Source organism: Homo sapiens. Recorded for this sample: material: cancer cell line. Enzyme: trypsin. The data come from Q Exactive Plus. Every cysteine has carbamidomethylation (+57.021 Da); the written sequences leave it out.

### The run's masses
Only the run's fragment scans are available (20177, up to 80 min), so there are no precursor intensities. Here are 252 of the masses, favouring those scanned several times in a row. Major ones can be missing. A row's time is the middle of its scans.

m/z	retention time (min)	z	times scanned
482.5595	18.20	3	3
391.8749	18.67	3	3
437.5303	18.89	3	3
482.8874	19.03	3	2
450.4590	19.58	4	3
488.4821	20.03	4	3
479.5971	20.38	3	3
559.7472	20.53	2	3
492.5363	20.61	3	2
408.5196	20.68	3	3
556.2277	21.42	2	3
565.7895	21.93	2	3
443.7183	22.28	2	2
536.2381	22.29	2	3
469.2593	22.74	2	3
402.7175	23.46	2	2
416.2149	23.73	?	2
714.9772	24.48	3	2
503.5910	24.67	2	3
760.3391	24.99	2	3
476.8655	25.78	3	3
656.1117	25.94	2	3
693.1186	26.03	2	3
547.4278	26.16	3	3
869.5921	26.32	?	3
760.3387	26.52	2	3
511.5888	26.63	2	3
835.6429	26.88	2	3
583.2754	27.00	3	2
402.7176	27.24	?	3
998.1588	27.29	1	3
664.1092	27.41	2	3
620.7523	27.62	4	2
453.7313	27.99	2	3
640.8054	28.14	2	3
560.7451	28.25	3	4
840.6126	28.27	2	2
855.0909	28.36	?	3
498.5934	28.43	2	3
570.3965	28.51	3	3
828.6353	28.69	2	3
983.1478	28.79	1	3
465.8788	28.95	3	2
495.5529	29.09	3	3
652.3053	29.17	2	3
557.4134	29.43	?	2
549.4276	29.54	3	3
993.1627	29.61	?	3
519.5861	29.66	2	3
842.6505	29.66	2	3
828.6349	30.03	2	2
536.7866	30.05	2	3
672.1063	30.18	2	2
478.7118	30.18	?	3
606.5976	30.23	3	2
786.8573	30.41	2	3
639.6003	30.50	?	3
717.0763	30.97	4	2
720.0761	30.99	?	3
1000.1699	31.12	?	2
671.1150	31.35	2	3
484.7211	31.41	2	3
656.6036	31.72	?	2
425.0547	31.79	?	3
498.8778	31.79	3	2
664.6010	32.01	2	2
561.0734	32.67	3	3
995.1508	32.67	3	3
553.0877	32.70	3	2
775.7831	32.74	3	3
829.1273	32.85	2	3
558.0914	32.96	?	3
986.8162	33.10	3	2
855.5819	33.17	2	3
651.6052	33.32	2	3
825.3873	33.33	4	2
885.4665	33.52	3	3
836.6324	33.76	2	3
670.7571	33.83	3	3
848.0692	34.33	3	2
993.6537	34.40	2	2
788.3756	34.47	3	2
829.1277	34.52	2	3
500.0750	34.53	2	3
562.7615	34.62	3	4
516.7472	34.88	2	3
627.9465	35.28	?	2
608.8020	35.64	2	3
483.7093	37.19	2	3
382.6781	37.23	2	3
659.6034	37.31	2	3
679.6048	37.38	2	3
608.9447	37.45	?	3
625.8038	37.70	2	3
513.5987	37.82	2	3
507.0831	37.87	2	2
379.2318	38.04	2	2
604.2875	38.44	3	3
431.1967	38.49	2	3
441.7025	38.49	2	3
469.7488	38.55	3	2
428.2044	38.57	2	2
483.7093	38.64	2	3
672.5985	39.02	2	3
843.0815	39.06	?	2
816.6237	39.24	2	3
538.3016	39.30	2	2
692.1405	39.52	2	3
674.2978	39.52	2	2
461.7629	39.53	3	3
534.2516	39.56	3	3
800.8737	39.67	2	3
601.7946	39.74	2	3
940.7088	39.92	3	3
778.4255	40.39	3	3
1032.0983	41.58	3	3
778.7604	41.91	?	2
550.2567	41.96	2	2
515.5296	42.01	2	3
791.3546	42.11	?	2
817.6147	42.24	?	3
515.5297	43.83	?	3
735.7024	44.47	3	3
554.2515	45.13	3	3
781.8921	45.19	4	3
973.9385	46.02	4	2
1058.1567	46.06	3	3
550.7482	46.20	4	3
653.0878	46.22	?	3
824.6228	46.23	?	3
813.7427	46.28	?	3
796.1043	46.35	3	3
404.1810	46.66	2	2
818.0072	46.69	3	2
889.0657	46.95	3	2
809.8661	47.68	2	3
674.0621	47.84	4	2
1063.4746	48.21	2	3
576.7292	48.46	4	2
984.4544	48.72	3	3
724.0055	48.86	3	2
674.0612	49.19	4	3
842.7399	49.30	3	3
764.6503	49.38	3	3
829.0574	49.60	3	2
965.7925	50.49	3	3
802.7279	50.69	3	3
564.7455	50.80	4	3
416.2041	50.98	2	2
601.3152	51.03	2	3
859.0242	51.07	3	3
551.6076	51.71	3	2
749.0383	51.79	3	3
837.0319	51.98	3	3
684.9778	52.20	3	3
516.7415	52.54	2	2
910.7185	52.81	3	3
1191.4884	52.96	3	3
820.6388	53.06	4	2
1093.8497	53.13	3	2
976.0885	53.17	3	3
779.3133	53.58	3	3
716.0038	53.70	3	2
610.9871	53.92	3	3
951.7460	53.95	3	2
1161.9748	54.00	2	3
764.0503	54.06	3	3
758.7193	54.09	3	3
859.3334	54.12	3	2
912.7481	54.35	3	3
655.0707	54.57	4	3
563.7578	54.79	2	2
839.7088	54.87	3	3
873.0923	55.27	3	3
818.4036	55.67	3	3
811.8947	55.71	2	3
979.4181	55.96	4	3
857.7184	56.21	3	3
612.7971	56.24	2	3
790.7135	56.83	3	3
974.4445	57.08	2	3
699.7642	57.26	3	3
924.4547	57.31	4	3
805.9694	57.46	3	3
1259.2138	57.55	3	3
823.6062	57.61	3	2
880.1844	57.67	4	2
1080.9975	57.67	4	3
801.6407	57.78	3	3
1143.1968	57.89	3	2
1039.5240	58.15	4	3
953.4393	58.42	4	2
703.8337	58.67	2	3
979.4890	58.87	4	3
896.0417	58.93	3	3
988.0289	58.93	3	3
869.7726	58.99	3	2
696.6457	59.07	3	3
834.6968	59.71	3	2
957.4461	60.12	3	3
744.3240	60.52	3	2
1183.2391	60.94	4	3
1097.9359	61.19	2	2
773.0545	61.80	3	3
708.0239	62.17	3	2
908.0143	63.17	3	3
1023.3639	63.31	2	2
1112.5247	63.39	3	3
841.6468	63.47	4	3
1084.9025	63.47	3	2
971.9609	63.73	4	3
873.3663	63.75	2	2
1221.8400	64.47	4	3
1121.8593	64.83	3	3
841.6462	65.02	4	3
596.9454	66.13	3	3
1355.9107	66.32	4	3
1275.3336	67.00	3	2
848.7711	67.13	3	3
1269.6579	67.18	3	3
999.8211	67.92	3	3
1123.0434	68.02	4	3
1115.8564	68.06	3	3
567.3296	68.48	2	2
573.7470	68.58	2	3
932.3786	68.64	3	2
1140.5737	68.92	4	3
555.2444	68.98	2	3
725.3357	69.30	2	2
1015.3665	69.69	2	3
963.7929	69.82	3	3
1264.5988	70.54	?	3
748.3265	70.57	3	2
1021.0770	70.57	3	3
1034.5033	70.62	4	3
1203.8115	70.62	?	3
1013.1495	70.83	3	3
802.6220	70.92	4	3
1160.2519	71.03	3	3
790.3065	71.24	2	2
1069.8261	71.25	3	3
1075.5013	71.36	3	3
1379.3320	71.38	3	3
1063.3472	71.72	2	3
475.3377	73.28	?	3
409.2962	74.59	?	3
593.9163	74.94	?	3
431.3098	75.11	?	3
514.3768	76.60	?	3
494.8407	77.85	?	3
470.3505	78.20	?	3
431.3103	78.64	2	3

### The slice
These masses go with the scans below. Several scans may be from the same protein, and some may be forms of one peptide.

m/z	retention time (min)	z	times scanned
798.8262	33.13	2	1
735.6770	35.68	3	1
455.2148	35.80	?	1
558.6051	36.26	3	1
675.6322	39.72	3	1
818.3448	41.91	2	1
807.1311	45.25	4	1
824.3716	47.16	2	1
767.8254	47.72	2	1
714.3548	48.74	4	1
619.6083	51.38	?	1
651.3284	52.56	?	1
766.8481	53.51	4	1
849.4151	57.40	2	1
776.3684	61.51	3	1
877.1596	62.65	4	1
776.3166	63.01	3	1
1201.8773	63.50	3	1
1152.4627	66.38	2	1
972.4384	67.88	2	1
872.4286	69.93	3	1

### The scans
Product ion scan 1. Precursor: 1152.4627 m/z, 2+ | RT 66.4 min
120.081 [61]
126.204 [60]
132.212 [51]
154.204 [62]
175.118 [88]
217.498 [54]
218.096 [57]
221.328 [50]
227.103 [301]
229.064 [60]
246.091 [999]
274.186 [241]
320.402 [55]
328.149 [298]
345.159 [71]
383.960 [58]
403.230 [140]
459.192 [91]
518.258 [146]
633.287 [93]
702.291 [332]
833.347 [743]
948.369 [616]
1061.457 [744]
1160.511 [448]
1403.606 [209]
Fragment assignments: b2+ = 246.091; y9-H3PO4+ = 1061.457; y7-H3PO4+ = 833.347; y8-H3PO4+ = 948.369; y10-H3PO4+ = 1160.511; internal PE = 227.103; internal PET = 328.149; y2+ = 274.186; y12-H3PO4+ = 1403.606; y4+ = 518.258; y3+ = 403.230; y5+ = 633.287; internal PETM = 459.192; y1+ = 175.118; b3+ = 345.159; b2-NH3+ = 229.064; a2+ = 218.096
Rank 1: MNVPETMNEVLDMS[Phospho]DDEVR (99%)

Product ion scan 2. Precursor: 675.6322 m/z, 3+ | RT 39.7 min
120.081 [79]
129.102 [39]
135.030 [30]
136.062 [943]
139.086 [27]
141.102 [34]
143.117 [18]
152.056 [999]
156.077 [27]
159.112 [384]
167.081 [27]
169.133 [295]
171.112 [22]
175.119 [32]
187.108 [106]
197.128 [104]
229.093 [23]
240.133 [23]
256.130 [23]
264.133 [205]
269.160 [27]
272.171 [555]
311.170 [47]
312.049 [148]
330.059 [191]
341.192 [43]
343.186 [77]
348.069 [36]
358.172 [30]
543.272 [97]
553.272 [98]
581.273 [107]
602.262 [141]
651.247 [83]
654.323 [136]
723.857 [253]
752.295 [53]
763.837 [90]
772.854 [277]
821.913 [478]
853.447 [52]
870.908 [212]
Fragment assignments: y2+ = 272.171; a2+ = 159.112; y15-H3PO4++ = 870.908; y10-H3PO4++ = 602.262; y6-H3PO4+ = 654.323; b2+ = 187.108; y10++ = 651.247; y6+ = 752.295; internal PVN = 311.170; y3-H3PO4+ = 341.192; y1+ = 175.119
Rank 1: SVPVNNLPERS[Phospho]PTDS[Phospho]PR (90%)

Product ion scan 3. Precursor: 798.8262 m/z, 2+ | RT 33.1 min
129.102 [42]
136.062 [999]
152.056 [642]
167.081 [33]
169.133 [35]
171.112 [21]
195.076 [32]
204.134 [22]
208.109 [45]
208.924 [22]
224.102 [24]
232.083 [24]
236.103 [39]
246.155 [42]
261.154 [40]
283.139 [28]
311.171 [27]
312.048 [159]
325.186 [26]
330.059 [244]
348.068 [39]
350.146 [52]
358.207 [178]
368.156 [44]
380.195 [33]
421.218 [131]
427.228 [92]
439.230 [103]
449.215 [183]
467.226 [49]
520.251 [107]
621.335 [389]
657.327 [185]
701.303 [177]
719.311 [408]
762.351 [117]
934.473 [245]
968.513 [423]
Fragment assignments: y7+ = 719.311; y7-H3PO4+ = 621.335; y10-H3PO4+ = 934.473; y4+ = 358.207; y7-H2O+ = 701.303; y5-H3PO4+ = 427.228; b5-H3PO4+ = 467.226; b4-H3PO4+ = 368.156; y1-H2O+ = 129.102; y3+ = 261.154; y7-H3PO4++ = 311.171; y2+ = 204.134
Rank 1: SS[Phospho]PNVANQPPS[Phospho]PGGK (70%) / S[Phospho]SPNVANQPPS[Phospho]PGGK (25%)
The fragments leave the site open.

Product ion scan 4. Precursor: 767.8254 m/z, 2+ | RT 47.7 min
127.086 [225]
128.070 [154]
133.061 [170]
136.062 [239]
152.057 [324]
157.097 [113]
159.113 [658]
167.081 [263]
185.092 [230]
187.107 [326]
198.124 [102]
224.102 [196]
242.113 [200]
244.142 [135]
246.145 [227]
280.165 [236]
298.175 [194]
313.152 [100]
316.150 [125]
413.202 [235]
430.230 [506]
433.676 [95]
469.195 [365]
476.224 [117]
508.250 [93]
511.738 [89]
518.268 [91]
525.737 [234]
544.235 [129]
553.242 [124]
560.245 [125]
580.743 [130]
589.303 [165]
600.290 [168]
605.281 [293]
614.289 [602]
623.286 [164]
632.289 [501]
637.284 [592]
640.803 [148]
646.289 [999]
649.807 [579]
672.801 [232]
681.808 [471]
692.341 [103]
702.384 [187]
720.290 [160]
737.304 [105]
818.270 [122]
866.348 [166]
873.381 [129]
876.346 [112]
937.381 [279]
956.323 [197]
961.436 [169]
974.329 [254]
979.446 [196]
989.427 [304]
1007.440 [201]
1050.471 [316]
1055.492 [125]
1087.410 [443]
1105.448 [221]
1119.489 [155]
Fragment assignments: y4+ = 430.230; b9-H2O+ = 1087.410; b8-H2O+ = 974.329; y4-NH3+ = 413.202; y2+ = 246.145; b9-H3PO4+ = 1007.440; y1+ = 133.061; b6-H3PO4+ = 720.290; b2+ = 244.142; y3-NH3+ = 316.150; b6+ = 818.270; b4-H3PO4+ = 476.224
Rank 1: RSS[Phospho]YEDSSLPSIN (70%) / RS[Phospho]SYEDSSLPSIN (20%) / RSSYEDS[Phospho]SLPSIN (10%)
The fragments leave the site open.

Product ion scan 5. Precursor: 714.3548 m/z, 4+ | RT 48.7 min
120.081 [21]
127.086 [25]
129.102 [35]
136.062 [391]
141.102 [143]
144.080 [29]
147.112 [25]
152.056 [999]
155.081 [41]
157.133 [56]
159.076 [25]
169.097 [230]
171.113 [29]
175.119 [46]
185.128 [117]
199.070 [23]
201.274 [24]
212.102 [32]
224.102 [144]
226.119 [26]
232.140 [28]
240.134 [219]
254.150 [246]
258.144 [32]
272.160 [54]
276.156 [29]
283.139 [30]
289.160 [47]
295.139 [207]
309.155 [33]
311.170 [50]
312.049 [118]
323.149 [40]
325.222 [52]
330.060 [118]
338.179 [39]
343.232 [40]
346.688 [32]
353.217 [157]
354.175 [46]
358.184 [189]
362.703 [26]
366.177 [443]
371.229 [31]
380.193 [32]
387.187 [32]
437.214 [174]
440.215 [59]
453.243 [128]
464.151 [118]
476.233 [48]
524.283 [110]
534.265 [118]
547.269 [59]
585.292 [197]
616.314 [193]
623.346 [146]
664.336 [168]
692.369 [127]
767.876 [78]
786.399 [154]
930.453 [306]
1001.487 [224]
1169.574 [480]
Fragment assignments: y13+ = 1169.574; y10+ = 930.453; b3-H2O+ = 254.150; y11+ = 1001.487; internal AAP = 240.134; y13++ = 585.292; y7++ = 358.184; y9++ = 437.214; b4-H2O+ = 353.217; y8+ = 786.399; internal PAGGAV = 453.243; internal PGS[Phospho]AA = 464.151; b2+ = 185.128; y18-H3PO4++ = 767.876; y5+ = 547.269; internal PAAAE = 440.215; a2+ = 157.133; b3+ = 272.160; internal AAPA = 311.170; y4+ = 476.233; internal PAGGA = 354.175; a4+ = 343.232; y1-H2O+ = 129.102; y3-H2O+ = 387.187; y2-H2O+ = 258.144; b4+ = 371.229; internal PAGG = 283.139; y2+ = 276.156; internal PAG = 226.119; y1+ = 147.112
Rank 1: LASVPAGGAVAVSAAPGS[Phospho]AAPAAGSAPAAAEEK (70%) / LASVPAGGAVAVS[Phospho]AAPGSAAPAAGSAPAAAEEK (15%)
The fragments leave the site open.

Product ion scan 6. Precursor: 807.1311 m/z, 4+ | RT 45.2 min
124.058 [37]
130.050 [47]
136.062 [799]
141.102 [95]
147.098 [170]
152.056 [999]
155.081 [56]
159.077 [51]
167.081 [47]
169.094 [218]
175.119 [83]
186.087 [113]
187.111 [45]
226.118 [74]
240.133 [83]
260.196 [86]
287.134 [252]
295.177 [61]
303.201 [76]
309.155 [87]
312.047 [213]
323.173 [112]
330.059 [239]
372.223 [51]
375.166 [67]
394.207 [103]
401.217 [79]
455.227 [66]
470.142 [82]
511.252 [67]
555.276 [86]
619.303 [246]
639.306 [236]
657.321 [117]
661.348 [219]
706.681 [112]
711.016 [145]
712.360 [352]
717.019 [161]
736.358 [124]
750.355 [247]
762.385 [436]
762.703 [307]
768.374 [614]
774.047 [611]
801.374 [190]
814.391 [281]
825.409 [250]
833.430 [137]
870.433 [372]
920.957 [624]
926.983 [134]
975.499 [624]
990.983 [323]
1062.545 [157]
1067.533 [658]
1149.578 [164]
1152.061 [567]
Fragment assignments: y19++ = 920.957; y25-H3PO4++ = 1152.061; y8+ = 762.385; y21-H3PO4++ = 990.983; b3+ = 287.134; b9+ = 825.409; b7-H2O+ = 639.306; y7+ = 661.348; y13+ = 1149.578; y12+ = 1062.545; y9+ = 833.430; b8-H2O+ = 736.358; b7+ = 657.321; internal GGA = 186.087; internal PAPG = 323.173; internal PGPAA = 394.207; internal PQTLD = 555.276; y2+ = 260.196; internal APA = 240.133; internal GAP = 226.118; b5-H2O+ = 511.252; b2+ = 159.077
Rank 1: TGQLEGAPAPGPAAS[Phospho]PQTLDHSGATATGGASELK (90%)

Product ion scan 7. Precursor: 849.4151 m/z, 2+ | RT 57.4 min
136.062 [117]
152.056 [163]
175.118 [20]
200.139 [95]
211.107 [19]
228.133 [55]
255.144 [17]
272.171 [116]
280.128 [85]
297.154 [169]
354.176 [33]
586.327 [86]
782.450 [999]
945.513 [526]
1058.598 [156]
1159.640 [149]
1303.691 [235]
Fragment assignments: y7+ = 782.450; y8+ = 945.513; y12+ = 1303.691; b3-H3PO4+ = 297.154; y9+ = 1058.598; y10+ = 1159.640; y2+ = 272.171; a2+ = 200.139; y5+ = 586.327; b2+ = 228.133; b4-H3PO4+ = 354.176; y1+ = 175.118; b2-NH3+ = 211.107; y2-NH3+ = 255.144
Rank 1: NLS[Phospho]GSTLYPVSNIPR (98%)

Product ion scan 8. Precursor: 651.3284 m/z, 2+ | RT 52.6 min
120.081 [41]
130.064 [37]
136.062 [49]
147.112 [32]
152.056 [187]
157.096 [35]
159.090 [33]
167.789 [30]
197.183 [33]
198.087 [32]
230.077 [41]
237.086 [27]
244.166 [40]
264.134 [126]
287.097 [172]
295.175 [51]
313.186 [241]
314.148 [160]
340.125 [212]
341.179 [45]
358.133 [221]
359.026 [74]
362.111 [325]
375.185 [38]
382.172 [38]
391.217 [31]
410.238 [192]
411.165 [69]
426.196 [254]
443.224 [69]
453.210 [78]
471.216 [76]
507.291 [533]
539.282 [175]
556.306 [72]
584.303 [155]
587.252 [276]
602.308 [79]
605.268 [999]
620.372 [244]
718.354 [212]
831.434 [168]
Fragment assignments: y5+ = 605.268; y5-H3PO4+ = 507.291; internal PPS[Phospho] = 362.111; y5-H2O+ = 587.252; y6-H3PO4+ = 620.372; y3-H3PO4+ = 313.186; b5+ = 358.133; b5-H2O+ = 340.125; y6+ = 718.354; y4-H3PO4+ = 410.238; internal GGGD = 287.097; y7+ = 831.434; b7+ = 584.303; b6-H2O+ = 453.210; b6+ = 471.216; a7+ = 556.306; a6+ = 443.224; y3+ = 411.165; internal GGD = 230.077; y2+ = 244.166; y1+ = 147.112
Rank 1: AGGGDLLLPPS[Phospho]PK (99%)

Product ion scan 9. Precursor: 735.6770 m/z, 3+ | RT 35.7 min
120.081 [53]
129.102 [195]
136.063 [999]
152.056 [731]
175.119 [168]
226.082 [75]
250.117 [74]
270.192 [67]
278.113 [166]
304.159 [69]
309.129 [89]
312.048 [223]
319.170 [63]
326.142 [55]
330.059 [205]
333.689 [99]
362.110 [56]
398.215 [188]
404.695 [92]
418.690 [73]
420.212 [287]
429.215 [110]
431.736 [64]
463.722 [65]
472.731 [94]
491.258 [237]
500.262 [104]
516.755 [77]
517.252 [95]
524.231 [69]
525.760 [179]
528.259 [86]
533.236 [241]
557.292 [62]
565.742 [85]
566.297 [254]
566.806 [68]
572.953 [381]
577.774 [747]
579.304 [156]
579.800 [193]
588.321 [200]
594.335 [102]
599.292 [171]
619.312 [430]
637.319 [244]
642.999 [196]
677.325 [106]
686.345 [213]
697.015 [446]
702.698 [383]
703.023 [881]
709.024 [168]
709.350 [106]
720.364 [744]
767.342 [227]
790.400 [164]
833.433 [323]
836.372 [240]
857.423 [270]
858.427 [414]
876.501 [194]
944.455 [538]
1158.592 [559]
Fragment assignments: prec-H3PO4+++ = 703.023; y7+ = 720.364; y11+ = 1158.592; y9+ = 944.455; y6+ = 619.312; y8+ = 857.423; b8-H3PO4+ = 836.372; y5+ = 491.258; y18+++ = 642.999; y11++ = 579.800; b10-H3PO4++ = 525.760; y1+ = 175.119; b3-H3PO4+ = 278.113; y15++ = 790.400; y8++ = 429.215; y9++ = 472.731; internal HGN = 309.129; b5-H3PO4+ = 528.259; b10-H2O++ = 565.742; b8-H3PO4++ = 418.690; y9-H2O++ = 463.722; y3+ = 319.170
Rank 1: [Gln->pyro-Glu]-QS[Phospho]PLHGNHITISHTQATGSR (99%)

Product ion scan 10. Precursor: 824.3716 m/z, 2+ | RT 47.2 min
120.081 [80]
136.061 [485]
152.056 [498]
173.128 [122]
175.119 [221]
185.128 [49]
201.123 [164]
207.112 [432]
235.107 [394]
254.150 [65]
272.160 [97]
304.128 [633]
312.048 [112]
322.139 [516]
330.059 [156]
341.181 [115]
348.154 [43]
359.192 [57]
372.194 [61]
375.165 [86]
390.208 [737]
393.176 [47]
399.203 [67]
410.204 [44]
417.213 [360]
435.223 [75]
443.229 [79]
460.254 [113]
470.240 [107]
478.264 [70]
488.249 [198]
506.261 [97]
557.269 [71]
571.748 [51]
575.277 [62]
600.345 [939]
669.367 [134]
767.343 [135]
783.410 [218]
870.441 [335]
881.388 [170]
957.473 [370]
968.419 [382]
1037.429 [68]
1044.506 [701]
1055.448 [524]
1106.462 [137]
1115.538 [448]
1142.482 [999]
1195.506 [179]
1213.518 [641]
Fragment assignments: y10+ = 1142.482; y5+ = 600.345; y3+ = 390.208; y10-H3PO4+ = 1044.506; y11+ = 1213.518; b3-H2O+ = 304.128; y9+ = 1055.448; b3+ = 322.139; y11-H3PO4+ = 1115.538; a2+ = 207.112; b2+ = 235.107; y8+ = 968.419; y9-H3PO4+ = 957.473; b4-H2O+ = 417.213; y8-H3PO4+ = 870.441; y1+ = 175.119; y7-H3PO4+ = 783.410; b5-H2O+ = 488.249; y11-H2O+ = 1195.506; internal SL = 201.123; y6-H3PO4+ = 669.367; internal SL-CO = 173.128; internal SLA = 272.160; b5+ = 506.261; Imm-F = 120.081; b4+ = 435.223; a5+ = 478.264; internal SLA-H2O = 254.150; b6-H2O+ = 575.277; y3-H2O+ = 372.194; internal SLAS = 359.192; y10++ = 571.748; internal LA = 185.128
Rank 1: SFSLASSSNS[Phospho]PISQR (99%)

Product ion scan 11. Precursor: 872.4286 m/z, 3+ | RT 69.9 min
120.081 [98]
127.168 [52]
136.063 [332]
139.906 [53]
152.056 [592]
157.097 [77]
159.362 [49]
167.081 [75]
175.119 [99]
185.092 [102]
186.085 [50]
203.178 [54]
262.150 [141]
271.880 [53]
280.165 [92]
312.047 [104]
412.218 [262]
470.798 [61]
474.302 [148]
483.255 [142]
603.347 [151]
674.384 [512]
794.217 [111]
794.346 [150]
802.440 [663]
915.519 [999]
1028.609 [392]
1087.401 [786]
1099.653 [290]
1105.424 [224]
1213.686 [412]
Fragment assignments: y8+ = 915.519; b9-H2O+ = 1087.401; y7+ = 802.440; y6+ = 674.384; y11+ = 1213.686; y9+ = 1028.609; y10+ = 1099.653; internal PSIN = 412.218; b9+ = 1105.424; y5+ = 603.347; b14++ = 794.346; y4+ = 474.302; internal PSINA = 483.255; y2+ = 262.150; internal PS = 185.092; y1+ = 175.119; internal PS-CO = 157.097; internal PS-H2O = 167.081; internal NA = 186.085
Rank 1: RSS[Phospho]YEDSSLPSINALLQAEVLSR (25%) / RS[Phospho]SYEDSSLPSINALLQAEVLSR (25%) / RSSYEDS[Phospho]SLPSINALLQAEVLSR (25%) / RSSYEDSS[Phospho]LPSINALLQAEVLSR (10%)
The fragments leave the site open.

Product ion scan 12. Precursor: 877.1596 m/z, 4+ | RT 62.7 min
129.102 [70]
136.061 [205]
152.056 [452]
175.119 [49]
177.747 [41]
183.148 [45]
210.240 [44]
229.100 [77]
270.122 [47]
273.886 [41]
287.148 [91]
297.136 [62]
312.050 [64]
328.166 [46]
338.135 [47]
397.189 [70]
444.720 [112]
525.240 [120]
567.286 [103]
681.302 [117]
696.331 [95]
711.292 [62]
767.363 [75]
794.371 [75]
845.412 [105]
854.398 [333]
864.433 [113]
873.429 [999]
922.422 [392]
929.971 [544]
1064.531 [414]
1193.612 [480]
Fragment assignments: y18-H3PO4++ = 873.429; y19-H3PO4++ = 929.971; y24-H3PO4++ = 1193.612; y10+ = 1064.531; y18++ = 922.422; y8+ = 854.398; b4-H2O+ = 525.240; y5+ = 567.286; y6+ = 696.331; a2+ = 287.148; internal PM = 229.100; y7+ = 767.363; b3-NH3+ = 397.189; b2-H2O+ = 297.136; y1+ = 175.119; internal PMV = 328.166
Rank 1: QWVESS[Phospho]PKPMVSLLGSGRPTGS[Phospho]PLSAEFSGTR (60%) / QWVES[Phospho]SPKPMVSLLGSGRPTGS[Phospho]PLSAEFSGTR (15%) / QWVESS[Phospho]PKPMVSLLGS[Phospho]GRPTGSPLSAEFSGTR (5%) / QWVESS[Phospho]PKPMVSLLGSGRPT[Phospho]GSPLSAEFSGTR (5%)
The fragments leave the site open.

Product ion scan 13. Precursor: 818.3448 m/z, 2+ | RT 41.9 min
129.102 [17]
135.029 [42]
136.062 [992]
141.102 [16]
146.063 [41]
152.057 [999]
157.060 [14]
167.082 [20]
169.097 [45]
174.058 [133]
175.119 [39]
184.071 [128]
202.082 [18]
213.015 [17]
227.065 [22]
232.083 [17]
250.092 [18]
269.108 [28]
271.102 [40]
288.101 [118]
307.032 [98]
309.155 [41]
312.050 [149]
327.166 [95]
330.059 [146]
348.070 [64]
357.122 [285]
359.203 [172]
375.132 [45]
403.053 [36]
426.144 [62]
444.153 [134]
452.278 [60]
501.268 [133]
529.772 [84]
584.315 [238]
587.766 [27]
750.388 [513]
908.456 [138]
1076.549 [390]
Fragment assignments: y7-H3PO4+ = 750.388; y11-H3PO4+ = 1076.549; b3-H2O+ = 357.122; y5+ = 584.315; y3+ = 359.203; y9-H3PO4+ = 908.456; b4-H2O+ = 444.153; b1+ = 174.058; internal NS-H2O = 184.071; b2+ = 288.101; internal PAGT = 327.166; internal PA = 169.097; b3+ = 375.132; a1+ = 146.063; y1+ = 175.119; y11++ = 587.766; internal NS = 202.082; internal PA-CO = 141.102
Rank 1: [Acetyl]-MNSSPAGTPS[Phospho]PQPSR (98%)

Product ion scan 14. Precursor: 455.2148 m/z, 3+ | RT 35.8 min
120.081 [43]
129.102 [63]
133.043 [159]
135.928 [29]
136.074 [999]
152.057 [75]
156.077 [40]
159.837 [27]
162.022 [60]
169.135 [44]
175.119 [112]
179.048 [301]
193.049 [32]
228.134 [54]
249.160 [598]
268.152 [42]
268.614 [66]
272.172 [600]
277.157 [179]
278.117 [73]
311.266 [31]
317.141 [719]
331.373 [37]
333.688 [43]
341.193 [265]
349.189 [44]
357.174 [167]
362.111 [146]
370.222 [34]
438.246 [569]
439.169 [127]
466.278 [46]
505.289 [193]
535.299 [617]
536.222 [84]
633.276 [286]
Fragment assignments: y5++ = 317.141; y5-H3PO4+ = 535.299; y2+ = 272.172; y4-H3PO4+ = 438.246; y5+ = 633.276; y3-H3PO4+ = 341.193; b6-H2O++ = 357.174; internal PPS[Phospho] = 362.111; y3+ = 439.169; y1+ = 175.119; y4+ = 536.222; y4++ = 268.614; y5-H3PO4++ = 268.152
Rank 1: [Acetyl]-MRASRSPPS[Phospho]PR (98%)

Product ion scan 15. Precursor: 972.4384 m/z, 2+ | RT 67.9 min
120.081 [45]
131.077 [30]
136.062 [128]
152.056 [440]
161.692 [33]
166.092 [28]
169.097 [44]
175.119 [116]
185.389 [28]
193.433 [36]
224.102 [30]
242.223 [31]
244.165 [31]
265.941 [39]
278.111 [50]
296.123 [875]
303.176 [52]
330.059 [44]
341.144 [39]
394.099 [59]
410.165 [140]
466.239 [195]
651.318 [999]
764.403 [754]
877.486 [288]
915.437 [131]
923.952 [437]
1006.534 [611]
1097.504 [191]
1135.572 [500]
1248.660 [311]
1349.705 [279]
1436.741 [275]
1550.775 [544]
Fragment assignments: y5+ = 651.318; b3-H3PO4+ = 296.123; y6+ = 764.403; y8+ = 1006.534; y13+ = 1550.775; y9+ = 1135.572; y10+ = 1248.660; y7+ = 877.486; y11+ = 1349.705; y12+ = 1436.741; y3+ = 466.239; b4-H3PO4+ = 410.165; y1+ = 175.119; b3+ = 394.099; y2+ = 303.176; internal PEN = 341.144
Rank 1: S[Phospho]PENSTLEEILGQYQR (99%)

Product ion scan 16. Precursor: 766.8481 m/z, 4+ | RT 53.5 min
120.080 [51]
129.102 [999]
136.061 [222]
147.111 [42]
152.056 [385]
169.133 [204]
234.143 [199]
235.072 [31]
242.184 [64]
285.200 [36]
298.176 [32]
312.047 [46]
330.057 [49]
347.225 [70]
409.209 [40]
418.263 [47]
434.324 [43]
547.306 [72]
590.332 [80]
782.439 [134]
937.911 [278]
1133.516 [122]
Fragment assignments: y1-H2O+ = 129.102; y2+ = 234.143; b7+ = 782.439; y5+ = 547.306; y3+ = 347.225; b2+ = 242.184; Imm-F = 120.080; y4+ = 418.263; y1+ = 147.111; internal PVT = 298.176
Rank 1: IKPVTENLVLSSHTGFCQS[Phospho]S[Phospho]GDEALSK (15%) / IKPVTENLVLS[Phospho]SHTGFCQS[Phospho]SGDEALSK (15%) / IKPVTENLVLS[Phospho]SHTGFCQSS[Phospho]GDEALSK (10%) / IKPVTENLVLSS[Phospho]HTGFCQS[Phospho]SGDEALSK (10%)
The fragments leave the site open.

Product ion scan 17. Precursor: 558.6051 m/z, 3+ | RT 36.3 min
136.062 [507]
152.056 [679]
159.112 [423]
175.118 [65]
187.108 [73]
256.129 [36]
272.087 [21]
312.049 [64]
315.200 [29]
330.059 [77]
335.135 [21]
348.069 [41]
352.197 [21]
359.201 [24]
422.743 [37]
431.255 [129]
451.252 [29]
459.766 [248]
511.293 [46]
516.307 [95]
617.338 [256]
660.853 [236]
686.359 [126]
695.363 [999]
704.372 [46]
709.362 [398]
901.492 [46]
Fragment assignments: y14-H3PO4++ = 695.363; a2+ = 159.112; y12++ = 617.338; y9++ = 459.766; y13++ = 660.853; y8++ = 431.255; y10++ = 516.307; b2+ = 187.108; y1+ = 175.118; y9-NH3+ = 901.492; y5+ = 511.293; y8-NH3++ = 422.743; b3-H3PO4+ = 256.129; y9-NH3++ = 451.252
Rank 1: SVS[Phospho]SDSLGPPRPAPAR (95%)

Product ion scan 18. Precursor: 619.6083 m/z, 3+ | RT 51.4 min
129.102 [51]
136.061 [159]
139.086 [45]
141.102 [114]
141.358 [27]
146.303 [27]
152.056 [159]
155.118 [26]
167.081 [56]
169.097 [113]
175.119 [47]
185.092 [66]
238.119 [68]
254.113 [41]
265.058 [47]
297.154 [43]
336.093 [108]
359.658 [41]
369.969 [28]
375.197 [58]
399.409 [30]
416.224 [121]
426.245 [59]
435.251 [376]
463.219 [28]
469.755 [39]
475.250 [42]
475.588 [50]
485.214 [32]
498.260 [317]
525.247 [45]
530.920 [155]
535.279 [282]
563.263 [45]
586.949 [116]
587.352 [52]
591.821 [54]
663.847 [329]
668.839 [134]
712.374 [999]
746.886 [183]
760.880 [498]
Fragment assignments: y14-H3PO4++ = 712.374; y8++ = 435.251; y13-H3PO4++ = 663.847; y10-H3PO4++ = 535.279; y4+ = 416.224; prec-H3PO4+++ = 586.949; a2+ = 141.102; b2+ = 169.097; b3+ = 336.093; b3-H3PO4+ = 238.119; internal PS = 185.092; y8-H2O++ = 426.245; internal PS-H2O = 167.081; y11-H3PO4++ = 591.821; internal PS[Phospho] = 265.058; y1+ = 175.119; y9-H3PO4++ = 469.755
Rank 1: APS[Phospho]PSGLMS[Phospho]PSRLPGSR (95%)

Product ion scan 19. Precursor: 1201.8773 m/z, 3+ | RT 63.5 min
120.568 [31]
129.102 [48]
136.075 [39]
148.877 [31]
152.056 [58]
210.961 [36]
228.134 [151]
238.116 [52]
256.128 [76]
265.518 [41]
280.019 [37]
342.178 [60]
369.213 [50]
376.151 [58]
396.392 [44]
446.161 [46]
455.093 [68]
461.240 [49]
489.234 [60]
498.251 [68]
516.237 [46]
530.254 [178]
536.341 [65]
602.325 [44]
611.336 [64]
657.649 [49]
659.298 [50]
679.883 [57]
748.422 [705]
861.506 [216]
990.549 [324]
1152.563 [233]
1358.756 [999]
Fragment assignments: y12+ = 1358.756; y6+ = 748.422; y8+ = 990.549; y7+ = 861.506; b2+ = 228.134; internal PSA = 256.128; internal PSAIE = 498.251; y4+ = 536.341; internal PSAIEL = 611.336; internal LPDY = 489.234; b3+ = 342.178; internal PDY = 376.151; y12++ = 679.883; internal PSA-H2O = 238.116; internal PSAI = 369.213; y1-H2O+ = 129.102; b5+ = 516.237; Imm-Y = 136.075
Rank 1: LNNSSPNSSGGVKEDCTAS[Phospho]MEPSAIELPDYLIK (20%) / LNNSSPNS[Phospho]SGGVKEDCTASMEPSAIELPDYLIK (20%) / LNNSSPNSS[Phospho]GGVKEDCTASMEPSAIELPDYLIK (15%) / LNNSS[Phospho]PNSSGGVKEDCTASMEPSAIELPDYLIK (15%)
The fragments leave the site open.

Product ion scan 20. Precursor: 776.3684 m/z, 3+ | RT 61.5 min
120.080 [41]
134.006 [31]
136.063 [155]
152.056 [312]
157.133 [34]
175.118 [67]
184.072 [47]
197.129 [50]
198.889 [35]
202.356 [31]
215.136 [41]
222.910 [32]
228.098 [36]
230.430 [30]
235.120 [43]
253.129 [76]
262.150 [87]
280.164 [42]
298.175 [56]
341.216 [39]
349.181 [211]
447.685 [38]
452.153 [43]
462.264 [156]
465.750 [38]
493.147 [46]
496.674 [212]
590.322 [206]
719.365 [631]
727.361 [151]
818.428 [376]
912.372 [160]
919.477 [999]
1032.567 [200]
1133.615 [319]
Fragment assignments: y8+ = 919.477; y6+ = 719.365; y7+ = 818.428; y10+ = 1133.615; y3+ = 349.181; y5+ = 590.322; y9+ = 1032.567; b10-H3PO4+ = 912.372; y4+ = 462.264; y2+ = 262.150; y1+ = 175.118; internal TL-H2O = 197.129; b2-H3PO4+ = 184.072; b4+ = 493.147; internal TL = 215.136
Rank 1: NS[Phospho]PNSGQSSALATLTVEQLSSR (85%) / NSPNS[Phospho]GQSSALATLTVEQLSSR (5%)
The fragments leave the site open.

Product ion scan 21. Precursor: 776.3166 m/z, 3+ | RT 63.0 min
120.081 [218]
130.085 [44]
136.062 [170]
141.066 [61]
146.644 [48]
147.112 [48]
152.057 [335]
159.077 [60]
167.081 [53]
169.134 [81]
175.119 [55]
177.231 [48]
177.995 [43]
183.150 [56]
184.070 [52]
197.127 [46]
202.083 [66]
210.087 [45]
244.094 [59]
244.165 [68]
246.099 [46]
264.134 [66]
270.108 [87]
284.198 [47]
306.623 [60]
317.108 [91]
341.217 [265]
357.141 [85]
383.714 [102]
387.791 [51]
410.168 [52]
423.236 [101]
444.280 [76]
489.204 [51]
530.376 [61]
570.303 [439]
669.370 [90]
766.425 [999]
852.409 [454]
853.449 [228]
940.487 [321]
Fragment assignments: y6+ = 766.425; y16-H3PO4++ = 852.409; y4+ = 570.303; y8+ = 940.487; y7+ = 853.449; Imm-F = 120.081; y6++ = 383.714; y3+ = 423.236; y5+ = 669.370; b3-H2O+ = 270.108; internal PV-CO = 169.134; b2-H2O+ = 141.066; b2+ = 159.077; y1+ = 175.119; internal PV = 197.127
Rank 1: GTEAS[Phospho]PPQNNS[Phospho]GSSSPVFTFR (40%) / GTEAS[Phospho]PPQNNSGS[Phospho]SSPVFTFR (40%)
The fragments leave the site open.

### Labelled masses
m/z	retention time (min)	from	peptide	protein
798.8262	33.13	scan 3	SS[Phospho]PNVANQPPS[Phospho]PGGK (site uncertain)	AFDN
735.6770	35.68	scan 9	[Gln->pyro-Glu]-QS[Phospho]PLHGNHITISHTQATGSR	GLCCI1
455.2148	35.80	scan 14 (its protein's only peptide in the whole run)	[Acetyl]-MRASRSPPS[Phospho]PR	C16orf95 (rests on one peptide)
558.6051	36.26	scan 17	SVS[Phospho]SDSLGPPRPAPAR	CAMSAP3
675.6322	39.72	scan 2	SVPVNNLPERS[Phospho]PTDS[Phospho]PR	CENPF
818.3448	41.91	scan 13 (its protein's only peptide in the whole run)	[Acetyl]-MNSSPAGTPS[Phospho]PQPSR	SGK2 (rests on one peptide)
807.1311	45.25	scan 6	TGQLEGAPAPGPAAS[Phospho]PQTLDHSGATATGGASELK	FOXA1
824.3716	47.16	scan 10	SFSLASSSNS[Phospho]PISQR	OSBPL11
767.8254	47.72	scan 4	RSS[Phospho]YEDSSLPSIN (site uncertain)	HNF4A
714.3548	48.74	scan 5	LASVPAGGAVAVSAAPGS[Phospho]AAPAAGSAPAAAEEK (site uncertain)	RPLP2
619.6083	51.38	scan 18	APS[Phospho]PSGLMS[Phospho]PSRLPGSR	CAMSAP3
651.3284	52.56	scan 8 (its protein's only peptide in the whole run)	AGGGDLLLPPS[Phospho]PK	ARFGEF3 (rests on one peptide)
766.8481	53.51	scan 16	IKPVTENLVLSSHTGFCQS[Phospho]S[Phospho]GDEALSK (only a guess)	ATRX, if the peptide is right
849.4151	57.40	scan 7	NLS[Phospho]GSTLYPVSNIPR	RFX7
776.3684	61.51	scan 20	NS[Phospho]PNSGQSSALATLTVEQLSSR (site uncertain)	GLCCI1
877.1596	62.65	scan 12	QWVESS[Phospho]PKPMVSLLGSGRPTGS[Phospho]PLSAEFSGTR (site uncertain)	TNS3
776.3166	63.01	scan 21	GTEAS[Phospho]PPQNNS[Phospho]GSSSPVFTFR (site uncertain)	CAMSAP3
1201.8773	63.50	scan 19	LNNSSPNSSGGVKEDCTAS[Phospho]MEPSAIELPDYLIK (only a guess)	ELL2, if the peptide is right
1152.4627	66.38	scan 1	MNVPETMNEVLDMS[Phospho]DDEVR	ANK3
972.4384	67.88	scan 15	S[Phospho]PENSTLEEILGQYQR	SDCCAG8
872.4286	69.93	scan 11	RSS[Phospho]YEDSSLPSINALLQAEVLSR (site uncertain)	HNF4A

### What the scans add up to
- Scans 4 and 11: 2 peptides of Hepatocyte nuclear factor 4-alpha (HNF4A, P41235). These scans cover residues 141-163 of its 474 residues.
- Scans 9 and 20: 2 peptides of Glucocorticoid-induced transcript 1 protein (GLCCI1, Q86VQ1). These scans cover residues 257-276 and 479-500 of its 547 residues.
- Scans 17, 18 and 21: 3 peptides of Calmodulin-regulated spectrin-associated protein 3 (CAMSAP3, Q9P1Y5). These scans cover residues 337-357, 429-444 and 1072-1088 of its 1249 residues.